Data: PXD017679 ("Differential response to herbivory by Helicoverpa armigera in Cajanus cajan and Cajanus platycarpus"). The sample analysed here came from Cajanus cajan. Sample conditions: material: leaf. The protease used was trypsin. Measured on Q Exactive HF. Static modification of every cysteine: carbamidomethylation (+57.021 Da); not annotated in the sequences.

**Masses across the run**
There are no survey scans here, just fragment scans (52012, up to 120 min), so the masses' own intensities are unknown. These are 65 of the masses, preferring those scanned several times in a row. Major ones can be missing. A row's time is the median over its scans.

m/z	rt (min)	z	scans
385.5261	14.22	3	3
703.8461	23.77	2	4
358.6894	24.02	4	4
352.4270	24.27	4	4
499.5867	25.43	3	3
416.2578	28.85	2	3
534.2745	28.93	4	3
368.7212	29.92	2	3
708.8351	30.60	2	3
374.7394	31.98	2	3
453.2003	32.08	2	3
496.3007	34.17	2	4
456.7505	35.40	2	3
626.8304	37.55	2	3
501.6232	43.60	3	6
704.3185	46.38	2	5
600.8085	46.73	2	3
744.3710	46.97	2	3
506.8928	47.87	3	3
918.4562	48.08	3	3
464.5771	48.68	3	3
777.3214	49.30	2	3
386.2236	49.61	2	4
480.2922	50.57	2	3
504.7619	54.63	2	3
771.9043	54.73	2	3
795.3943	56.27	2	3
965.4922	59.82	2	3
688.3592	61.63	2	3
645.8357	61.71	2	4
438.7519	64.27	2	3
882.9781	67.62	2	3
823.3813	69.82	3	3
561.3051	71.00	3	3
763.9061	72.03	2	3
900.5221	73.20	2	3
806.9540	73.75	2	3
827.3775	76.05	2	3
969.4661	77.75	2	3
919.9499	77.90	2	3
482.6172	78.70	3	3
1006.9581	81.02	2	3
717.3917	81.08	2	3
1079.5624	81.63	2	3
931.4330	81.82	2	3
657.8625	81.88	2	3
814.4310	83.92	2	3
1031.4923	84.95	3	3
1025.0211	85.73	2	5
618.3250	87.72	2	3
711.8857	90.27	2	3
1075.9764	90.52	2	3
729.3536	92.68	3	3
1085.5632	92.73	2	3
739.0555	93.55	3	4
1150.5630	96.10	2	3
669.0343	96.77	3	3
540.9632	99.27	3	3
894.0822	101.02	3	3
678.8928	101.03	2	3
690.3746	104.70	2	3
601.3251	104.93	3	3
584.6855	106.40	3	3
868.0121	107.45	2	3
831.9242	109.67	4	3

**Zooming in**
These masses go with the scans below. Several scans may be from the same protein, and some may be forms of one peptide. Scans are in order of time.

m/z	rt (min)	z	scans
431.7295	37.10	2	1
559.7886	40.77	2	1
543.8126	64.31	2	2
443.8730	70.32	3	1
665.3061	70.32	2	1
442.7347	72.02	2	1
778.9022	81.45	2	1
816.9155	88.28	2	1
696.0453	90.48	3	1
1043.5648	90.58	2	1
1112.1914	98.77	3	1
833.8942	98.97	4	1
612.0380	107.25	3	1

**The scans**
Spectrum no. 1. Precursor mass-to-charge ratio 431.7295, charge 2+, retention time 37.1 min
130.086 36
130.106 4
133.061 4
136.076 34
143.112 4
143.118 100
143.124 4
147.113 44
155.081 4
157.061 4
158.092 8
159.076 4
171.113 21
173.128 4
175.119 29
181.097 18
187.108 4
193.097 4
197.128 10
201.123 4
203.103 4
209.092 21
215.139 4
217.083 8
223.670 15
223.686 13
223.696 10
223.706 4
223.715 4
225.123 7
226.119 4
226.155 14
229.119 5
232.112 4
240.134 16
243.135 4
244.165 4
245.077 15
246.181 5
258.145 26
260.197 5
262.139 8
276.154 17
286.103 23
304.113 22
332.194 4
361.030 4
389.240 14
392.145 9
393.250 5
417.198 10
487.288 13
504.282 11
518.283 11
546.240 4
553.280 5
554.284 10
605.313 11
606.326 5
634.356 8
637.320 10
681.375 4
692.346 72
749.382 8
Putative IDs:
1. GLSSELEK [very strong]
Identified fragments: 130.086 y1-NH3, 143.118 a2, 147.113 y1, 171.113 b2, 173.128 int(LS-CO), 201.123 int(LS), 215.139 int(EL-CO), 217.083 int(SE), 225.123 int(EL-H2O), 240.134 b3-H2O, 243.135 int(EL), 258.145 b3, 276.154 y2, 286.103 int(SSE-H2O), 304.113 int(SSE), 389.240 y3, 417.198 int(LSSE), 518.283 y4, 605.313 y5, 692.346 y6

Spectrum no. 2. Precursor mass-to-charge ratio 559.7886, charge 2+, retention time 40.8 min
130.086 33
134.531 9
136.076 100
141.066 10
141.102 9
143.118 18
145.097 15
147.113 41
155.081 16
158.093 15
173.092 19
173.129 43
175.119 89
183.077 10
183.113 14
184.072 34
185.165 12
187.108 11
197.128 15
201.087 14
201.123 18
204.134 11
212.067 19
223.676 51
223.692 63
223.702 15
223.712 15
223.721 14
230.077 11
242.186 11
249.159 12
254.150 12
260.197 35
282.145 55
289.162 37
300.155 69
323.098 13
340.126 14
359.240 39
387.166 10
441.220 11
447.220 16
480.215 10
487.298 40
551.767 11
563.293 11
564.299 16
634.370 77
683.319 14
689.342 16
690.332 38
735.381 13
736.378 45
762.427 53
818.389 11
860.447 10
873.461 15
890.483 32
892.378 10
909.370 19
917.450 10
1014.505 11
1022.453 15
Putative IDs:
1. NNQQFQALR [very strong]
Identified fragments: 158.093 y1-NH3, 175.119 y1, 212.067 b2-NH3, 340.126 b3-NH3, 359.240 y3, 487.298 y4, 634.370 y5, 762.427 y6, 873.461 y7-NH3, 890.483 y7

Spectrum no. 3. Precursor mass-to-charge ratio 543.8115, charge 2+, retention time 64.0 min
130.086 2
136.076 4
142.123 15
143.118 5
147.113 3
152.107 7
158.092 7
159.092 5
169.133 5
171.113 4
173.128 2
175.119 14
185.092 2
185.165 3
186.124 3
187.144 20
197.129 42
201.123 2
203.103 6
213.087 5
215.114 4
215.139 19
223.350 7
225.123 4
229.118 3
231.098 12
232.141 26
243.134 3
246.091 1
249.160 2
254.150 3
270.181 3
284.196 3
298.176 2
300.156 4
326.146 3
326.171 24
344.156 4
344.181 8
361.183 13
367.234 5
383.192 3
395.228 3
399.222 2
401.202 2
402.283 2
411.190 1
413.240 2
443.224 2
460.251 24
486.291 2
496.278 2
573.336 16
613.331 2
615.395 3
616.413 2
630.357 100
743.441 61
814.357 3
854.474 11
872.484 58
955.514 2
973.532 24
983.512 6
Putative IDs:
1. LTELGLVEGR [very strong]
Identified fragments: 143.118 int(LG-CO), 158.092 y1-NH3, 171.113 int(LG), 175.119 y1, 187.144 a2, 197.129 b2-H2O, 201.123 int(VE-CO), 203.103 int(TE-CO), 213.087 int(TE-H2O), 215.114 y2-NH3, 215.139 b2, 225.123 int(EL-H2O), 229.118 int(VE), 231.098 int(TE), 232.141 y2, 243.134 int(EL), 270.181 int(GLV), 284.196 int(LGL), 300.156 int(ELG), 326.171 b3-H2O, 344.156 y3-NH3, 344.181 b3, 361.183 y3, 399.222 int(GLVE), 401.202 int(TELG), 413.240 int(ELGL), 443.224 y4-NH3, 460.251 y4, 496.278 b5-H2O, 573.336 y5, 613.331 y6-NH3, 630.357 y6, 743.441 y7, 854.474 y8-H2O, 872.484 y8, 955.514 y9-H2O, 973.532 y9

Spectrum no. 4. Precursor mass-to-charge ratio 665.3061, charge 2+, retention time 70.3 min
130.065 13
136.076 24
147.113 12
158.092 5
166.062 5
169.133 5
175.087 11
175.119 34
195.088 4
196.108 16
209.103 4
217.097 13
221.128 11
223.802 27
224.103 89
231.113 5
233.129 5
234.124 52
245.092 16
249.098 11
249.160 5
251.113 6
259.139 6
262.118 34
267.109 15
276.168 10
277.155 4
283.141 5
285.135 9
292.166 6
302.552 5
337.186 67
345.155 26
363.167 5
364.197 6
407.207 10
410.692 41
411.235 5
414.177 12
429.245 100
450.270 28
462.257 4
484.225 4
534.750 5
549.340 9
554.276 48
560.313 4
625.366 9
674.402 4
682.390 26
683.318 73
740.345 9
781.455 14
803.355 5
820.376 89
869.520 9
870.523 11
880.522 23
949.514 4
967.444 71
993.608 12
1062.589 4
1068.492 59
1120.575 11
Putative IDs:
1. NFTFHEFMTR [very strong]
Identified fragments: 158.092 y1-NH3, 175.119 y1, 234.124 a2, 245.092 b2-NH3, 249.098 int(HE-H2O), 259.139 y2-NH3, 262.118 b2, 267.109 int(HE), 276.168 y2, 285.135 int(FH), 345.155 b3-H2O, 363.167 b3, 407.207 y3, 410.692 y6^2, 414.177 int(FHE), 484.225 y7^2, 534.750 y8^2, 554.276 y4, 683.318 y5, 803.355 y6-NH3, 820.376 y6, 967.444 y7, 1068.492 y8

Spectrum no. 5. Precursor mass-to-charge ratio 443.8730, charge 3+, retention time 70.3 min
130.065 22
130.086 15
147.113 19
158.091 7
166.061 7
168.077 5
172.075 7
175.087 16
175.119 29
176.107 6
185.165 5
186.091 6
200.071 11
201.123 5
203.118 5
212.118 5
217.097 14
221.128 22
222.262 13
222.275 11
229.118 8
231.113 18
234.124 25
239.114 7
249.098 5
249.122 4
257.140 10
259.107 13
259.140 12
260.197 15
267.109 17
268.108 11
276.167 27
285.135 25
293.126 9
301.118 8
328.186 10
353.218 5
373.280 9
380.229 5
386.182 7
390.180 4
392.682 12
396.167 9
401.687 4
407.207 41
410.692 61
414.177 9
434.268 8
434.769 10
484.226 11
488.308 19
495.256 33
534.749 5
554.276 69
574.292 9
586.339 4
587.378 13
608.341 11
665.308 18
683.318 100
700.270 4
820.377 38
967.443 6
The same neutral mass as scan 4, at another charge and at about the same time. Shared peaks include that scan's y3, y4, y5, y6, y6^2, y7, y7^2 and y8^2.
Putative IDs:
1. NFTFHEFMTR [very strong]
Identified fragments: 158.091 y1-NH3, 175.119 y1, 221.128 int(FT-CO), 231.113 int(FT-H2O), 234.124 a2, 239.114 int(HE-CO), 249.098 int(HE-H2O), 249.122 int(FT), 257.140 int(FH-CO), 259.140 y2-NH3, 267.109 int(HE), 276.167 y2, 285.135 int(FH), 386.182 int(TFH), 390.180 y3-NH3, 396.167 int(FHE-H2O), 401.687 y6-H2O^2, 407.207 y3, 410.692 y6^2, 414.177 int(FHE), 484.226 y7^2, 534.749 y8^2, 554.276 y4, 665.308 y5-H2O, 683.318 y5, 820.377 y6, 967.443 y7

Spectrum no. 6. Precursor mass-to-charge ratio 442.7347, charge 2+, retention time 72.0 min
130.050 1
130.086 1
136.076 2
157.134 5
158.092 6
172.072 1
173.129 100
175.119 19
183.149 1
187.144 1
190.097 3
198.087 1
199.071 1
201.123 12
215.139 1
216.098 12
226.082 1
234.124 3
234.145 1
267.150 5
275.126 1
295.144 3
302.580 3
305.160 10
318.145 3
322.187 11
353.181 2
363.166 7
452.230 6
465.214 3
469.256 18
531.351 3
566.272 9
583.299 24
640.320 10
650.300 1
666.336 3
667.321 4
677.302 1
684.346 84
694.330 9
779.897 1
Putative IDs:
1. SLTNFFR [very strong]
Identified fragments: 158.092 y1-NH3, 173.129 a2, 175.119 y1, 187.144 int(LT-CO), 198.087 int(TN-H2O), 201.123 b2, 215.139 int(LT), 216.098 int(TN), 267.150 int(FF-CO), 295.144 int(FF), 305.160 y2-NH3, 322.187 y2, 363.166 int(TNF), 452.230 y3-NH3, 469.256 y3, 566.272 y4-NH3, 583.299 y4, 666.336 y5-H2O, 667.321 y5-NH3, 684.346 y5

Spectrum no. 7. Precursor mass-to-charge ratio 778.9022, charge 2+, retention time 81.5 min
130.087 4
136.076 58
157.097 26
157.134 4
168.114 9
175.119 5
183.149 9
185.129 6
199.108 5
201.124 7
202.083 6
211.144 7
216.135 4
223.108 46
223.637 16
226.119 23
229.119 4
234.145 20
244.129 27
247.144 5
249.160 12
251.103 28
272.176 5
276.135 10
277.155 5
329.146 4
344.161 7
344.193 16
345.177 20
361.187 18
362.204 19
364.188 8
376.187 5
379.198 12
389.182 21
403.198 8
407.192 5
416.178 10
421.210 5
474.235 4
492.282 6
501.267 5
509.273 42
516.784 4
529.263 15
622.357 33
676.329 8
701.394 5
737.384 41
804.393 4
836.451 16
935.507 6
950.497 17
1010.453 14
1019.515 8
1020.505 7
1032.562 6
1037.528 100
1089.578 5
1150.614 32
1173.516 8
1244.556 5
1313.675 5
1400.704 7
Putative IDs:
1. GVSYISNVDLFQSK [very strong]
Identified fragments: 130.087 y1-NH3, 136.076 immonium Y, 157.097 b2, 201.124 int(IS), 202.083 int(SN), 216.135 a3, 223.108 int(SY-CO), 226.119 b3-H2O, 229.119 int(DL), 234.145 y2, 244.129 b3, 249.160 int(YI-CO), 251.103 int(SY), 276.135 int(FQ), 277.155 int(YI), 329.146 int(NVD), 344.193 y3-H2O, 345.177 y3-NH3, 362.204 y3, 364.188 int(SYI), 376.187 int(DLF), 379.198 a4, 389.182 b4-H2O, 407.192 b4, 416.178 int(SNVD), 509.273 y4, 622.357 y5, 737.384 y6, 836.451 y7, 950.497 y8, 1019.515 y9-H2O, 1020.505 y9-NH3, 1037.528 y9, 1150.614 y10, 1313.675 y11, 1400.704 y12

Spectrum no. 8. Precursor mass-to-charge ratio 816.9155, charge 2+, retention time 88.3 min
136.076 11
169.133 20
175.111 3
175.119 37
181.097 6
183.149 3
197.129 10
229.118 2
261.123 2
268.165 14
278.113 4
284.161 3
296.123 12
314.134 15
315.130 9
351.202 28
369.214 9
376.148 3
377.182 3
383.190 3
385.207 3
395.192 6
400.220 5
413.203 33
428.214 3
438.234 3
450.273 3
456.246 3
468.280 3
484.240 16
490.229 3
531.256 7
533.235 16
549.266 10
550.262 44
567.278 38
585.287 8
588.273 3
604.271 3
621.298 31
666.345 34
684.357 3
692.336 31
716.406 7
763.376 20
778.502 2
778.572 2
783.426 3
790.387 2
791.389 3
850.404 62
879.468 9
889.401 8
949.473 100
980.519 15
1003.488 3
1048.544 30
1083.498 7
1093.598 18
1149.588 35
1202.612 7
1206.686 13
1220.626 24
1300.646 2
Putative IDs:
1. (ac)-SSPVATVVSAAAPYDR [very strong]
Identified fragments: 136.076 immonium Y, 169.133 int(PV-CO), 175.119 y1, 197.129 int(PV), 261.123 int(PY), 268.165 int(PVA), 284.161 int(SPV), 296.123 b3-H2O, 314.134 b3, 369.214 int(PVAT), 376.148 int(PYD), 385.207 a4, 395.192 b4-H2O, 413.203 b4, 456.246 a5, 468.280 int(PVATV), 484.240 b5, 533.235 y4-NH3, 550.262 y4, 567.278 b6-H2O, 585.287 b6, 604.271 y5-NH3, 621.298 y5, 666.345 b7-H2O, 684.357 b7, 692.336 y6, 763.376 y7, 783.426 b8, 850.404 y8, 949.473 y9, 1048.544 y10, 1149.588 y11, 1202.612 y12-H2O, 1220.626 y12
Looks chimeric with: AGADIILTYSALQAAR [z=2] - 315.130 b4, 428.214 b5, 716.406 y7, 879.468 y8, 980.519 y9, 1093.598 y10, 1206.686 y11

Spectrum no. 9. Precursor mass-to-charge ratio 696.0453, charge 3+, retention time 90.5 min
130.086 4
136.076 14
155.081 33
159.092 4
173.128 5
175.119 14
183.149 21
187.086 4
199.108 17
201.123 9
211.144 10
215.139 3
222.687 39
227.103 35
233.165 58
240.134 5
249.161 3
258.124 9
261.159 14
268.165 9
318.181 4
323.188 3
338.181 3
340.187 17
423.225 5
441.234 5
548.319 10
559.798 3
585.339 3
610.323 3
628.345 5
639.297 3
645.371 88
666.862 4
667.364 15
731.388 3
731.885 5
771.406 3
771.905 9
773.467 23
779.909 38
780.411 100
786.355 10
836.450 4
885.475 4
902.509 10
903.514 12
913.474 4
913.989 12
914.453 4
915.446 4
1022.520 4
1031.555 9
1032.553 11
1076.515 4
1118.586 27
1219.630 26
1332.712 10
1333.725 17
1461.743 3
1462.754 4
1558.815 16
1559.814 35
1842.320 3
Putative IDs:
1. LFGPLPELTSEEKPPLYR [very strong]
Identified fragments: 136.076 immonium Y, 155.081 int(GP), 175.119 y1, 183.149 int(PL-CO), 199.108 int(PE-CO), 211.144 int(PL), 215.139 int(LT), 227.103 int(PE), 233.165 a2, 261.159 b2, 268.165 int(GPL), 318.181 b3, 323.188 y5^2, 338.181 y2, 340.187 int(LPE), 441.234 int(PELT), 548.319 y4, 559.798 y9^2, 610.323 y10^2, 628.345 y5-NH3, 645.371 y5, 666.862 y11^2, 731.388 y12^2, 731.885 y12^2 M+1, 771.406 y13-NH3^2, 773.467 y6, 779.909 y13^2, 836.450 y14^2, 885.475 y7-NH3, 902.509 y7, 913.474 y16^2, 1031.555 y8, 1032.553 y8 M+1, 1118.586 y9, 1219.630 y10, 1332.712 y11, 1333.725 y11 M+1, 1461.743 y12, 1462.754 y12 M+1, 1558.815 y13

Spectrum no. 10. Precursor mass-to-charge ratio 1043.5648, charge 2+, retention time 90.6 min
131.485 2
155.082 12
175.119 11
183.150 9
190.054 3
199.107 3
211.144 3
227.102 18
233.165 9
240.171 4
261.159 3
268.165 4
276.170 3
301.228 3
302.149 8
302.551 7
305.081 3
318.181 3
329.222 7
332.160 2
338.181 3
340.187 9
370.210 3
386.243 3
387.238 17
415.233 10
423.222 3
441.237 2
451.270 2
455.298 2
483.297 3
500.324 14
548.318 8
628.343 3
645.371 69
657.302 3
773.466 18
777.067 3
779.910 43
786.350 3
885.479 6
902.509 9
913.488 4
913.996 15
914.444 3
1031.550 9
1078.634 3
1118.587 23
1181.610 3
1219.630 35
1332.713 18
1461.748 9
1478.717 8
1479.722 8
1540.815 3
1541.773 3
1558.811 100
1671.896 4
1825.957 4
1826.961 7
The same neutral mass as scan 9, in a different charge state and at about the same time. Recurring here: that scan's y8, y9, y10, y11, y12, y13, y13^2 and y16^2.
Putative IDs:
1. LFGPLPELTSEEKPPLYR [very strong]
Identified fragments: 155.082 int(GP), 175.119 y1, 183.150 int(PL-CO), 199.107 int(PE-CO), 211.144 int(PL), 227.102 int(PE), 233.165 a2, 261.159 b2, 268.165 int(GPL), 302.149 int(FGP), 318.181 b3, 338.181 y2, 340.187 int(LPE), 387.238 a4, 415.233 b4, 441.237 int(PELT), 451.270 y3, 548.318 y4, 628.343 y5-NH3, 645.371 y5, 773.466 y6, 779.910 y13^2, 885.479 y7-NH3, 902.509 y7, 913.488 y16^2, 1031.550 y8, 1118.587 y9, 1219.630 y10, 1332.713 y11, 1461.748 y12, 1541.773 y13-NH3, 1558.811 y13, 1671.896 y14, 1825.957 y16, 1826.961 y16 M+1

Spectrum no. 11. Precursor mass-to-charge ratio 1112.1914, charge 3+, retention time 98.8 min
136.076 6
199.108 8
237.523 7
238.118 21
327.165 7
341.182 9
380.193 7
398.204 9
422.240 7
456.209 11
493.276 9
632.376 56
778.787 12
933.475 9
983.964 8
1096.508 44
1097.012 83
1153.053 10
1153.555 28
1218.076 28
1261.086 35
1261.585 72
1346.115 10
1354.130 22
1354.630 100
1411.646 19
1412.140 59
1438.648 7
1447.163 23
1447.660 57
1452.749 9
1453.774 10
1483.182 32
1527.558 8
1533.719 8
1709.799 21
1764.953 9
Putative IDs:
1. LGPTAADWSEIPEVCREEVMEWDKEVTR as its M+2 isotope [strong]
Identified fragments: 327.165 int(GPTA), 341.182 int(PTAA), 422.240 b5-H2O, 456.209 int(PTAAD), 493.276 b6-H2O, 632.376 y5, 933.475 y7, 1096.508 y17^2, 1097.012 y17^2 M+1, 1153.053 y18^2, 1153.555 y18^2 M+1, 1261.086 y20^2, 1261.585 y20^2 M+1, 1354.130 y21^2, 1354.630 y21^2 M+1, 1411.646 y22^2, 1412.140 y22^2 M+1, 1438.648 y23-NH3^2, 1447.163 y23^2, 1447.660 y23^2 M+1

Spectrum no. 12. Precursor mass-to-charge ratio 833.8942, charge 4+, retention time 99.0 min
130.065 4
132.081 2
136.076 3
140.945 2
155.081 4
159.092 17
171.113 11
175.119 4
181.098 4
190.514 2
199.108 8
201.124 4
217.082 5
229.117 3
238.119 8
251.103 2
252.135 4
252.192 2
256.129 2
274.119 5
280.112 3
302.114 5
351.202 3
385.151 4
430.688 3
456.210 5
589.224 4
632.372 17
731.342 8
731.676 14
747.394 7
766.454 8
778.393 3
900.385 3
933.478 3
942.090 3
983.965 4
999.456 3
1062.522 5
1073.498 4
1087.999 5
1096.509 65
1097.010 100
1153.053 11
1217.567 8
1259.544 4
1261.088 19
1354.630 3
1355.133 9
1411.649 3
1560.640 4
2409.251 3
Putative IDs:
1. LGPTAADWSEIPEVCREEVMEWDKEVTR [strong]
Identified fragments: 155.081 int(GP), 159.092 immonium W, 171.113 b2, 175.119 y1, 181.098 int(PT-H2O), 199.108 int(PT), 201.124 int(VT), 217.082 int(SE), 229.117 int(EV), 238.119 int(GPT-H2O), 256.129 int(GPT), 274.119 int(WS), 302.114 int(DW), 351.202 b4-H2O, 456.210 int(PTAAD), 632.372 y5, 731.342 y17^3, 731.676 y17^3 M+1, 747.394 y6, 933.478 y7, 1062.522 y8, 1087.999 y17-NH3^2, 1096.509 y17^2, 1097.010 y17^2 M+1, 1153.053 y18^2, 1217.567 y19^2, 1261.088 y20^2, 1411.649 y22^2

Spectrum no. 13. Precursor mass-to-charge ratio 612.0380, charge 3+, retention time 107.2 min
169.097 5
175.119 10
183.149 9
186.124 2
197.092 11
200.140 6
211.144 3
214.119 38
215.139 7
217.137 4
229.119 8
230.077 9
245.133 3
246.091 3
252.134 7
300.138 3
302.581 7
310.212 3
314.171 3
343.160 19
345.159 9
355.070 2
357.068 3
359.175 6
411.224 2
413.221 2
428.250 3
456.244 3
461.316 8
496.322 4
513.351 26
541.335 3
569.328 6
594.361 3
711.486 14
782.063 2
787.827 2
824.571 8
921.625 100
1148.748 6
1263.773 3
Putative IDs:
1. VNMILDNLPLVVPIKR [very strong]
Identified fragments: 175.119 y1, 183.149 int(LP-CO), 186.124 a2, 197.092 b2-NH3, 200.140 y3-NH3^2, 211.144 int(LP), 214.119 b2, 217.137 int(MI-CO), 229.119 int(LD), 230.077 int(DN), 245.133 int(MI), 246.091 int(NM), 310.212 int(PLV), 343.160 int(LDN), 345.159 b3, 359.175 int(NMI), 456.244 int(ILDN), 461.316 y8^2, 496.322 y4-NH3, 513.351 y4, 711.486 y6, 824.571 y7, 921.625 y8, 1148.748 y10, 1263.773 y11

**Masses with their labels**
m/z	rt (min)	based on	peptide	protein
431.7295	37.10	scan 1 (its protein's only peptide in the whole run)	GLSSELEK	Nuclear autoantigenic sperm protein (A0A151TI33) (rests on one peptide)
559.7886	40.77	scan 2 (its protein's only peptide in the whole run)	NNQQFQALR	Ubiquitin receptor RAD23 (A0A151SXE8) (rests on one peptide)
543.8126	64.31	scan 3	LTELGLVEGR	1-aminocyclopropane-1-carboxylate oxidase isogeny 4 (A0A151QZX9)
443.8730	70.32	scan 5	NFTFHEFMTR	1-aminocyclopropane-1-carboxylate oxidase isogeny 4 (A0A151QZX9)
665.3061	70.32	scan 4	NFTFHEFMTR	1-aminocyclopropane-1-carboxylate oxidase isogeny 4 (A0A151QZX9)
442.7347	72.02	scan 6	SLTNFFR	1-aminocyclopropane-1-carboxylate oxidase isogeny 4 (A0A151QZX9)
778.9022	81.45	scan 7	GVSYISNVDLFQSK	1-aminocyclopropane-1-carboxylate oxidase isogeny 4 (A0A151QZX9)
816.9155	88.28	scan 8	(ac)-SSPVATVVSAAAPYDR	1-aminocyclopropane-1-carboxylate oxidase isogeny 4 (A0A151QZX9)
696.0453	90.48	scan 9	LFGPLPELTSEEKPPLYR	1-aminocyclopropane-1-carboxylate oxidase isogeny 4 (A0A151QZX9)
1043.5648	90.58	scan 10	LFGPLPELTSEEKPPLYR	1-aminocyclopropane-1-carboxylate oxidase isogeny 4 (A0A151QZX9)
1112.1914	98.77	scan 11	LGPTAADWSEIPEVCREEVMEWDKEVTR as its M+2 isotope	1-aminocyclopropane-1-carboxylate oxidase isogeny 4 (A0A151QZX9)
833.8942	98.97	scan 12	LGPTAADWSEIPEVCREEVMEWDKEVTR	1-aminocyclopropane-1-carboxylate oxidase isogeny 4 (A0A151QZX9)
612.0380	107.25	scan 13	VNMILDNLPLVVPIKR	Transmembrane 9 superfamily member (A0A151TZ62)

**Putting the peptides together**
- Scans 3, 4, 5, 6, 7, 8, 9, 10, 11 and 12: 7 peptides of 1-aminocyclopropane-1-carboxylate oxidase isogeny 4 (KK1_043106, A0A151QZX9). These scans cover residues 2-17, 138-151, 163-190, 210-219, 323-350 and 360-366 of its 367 residues.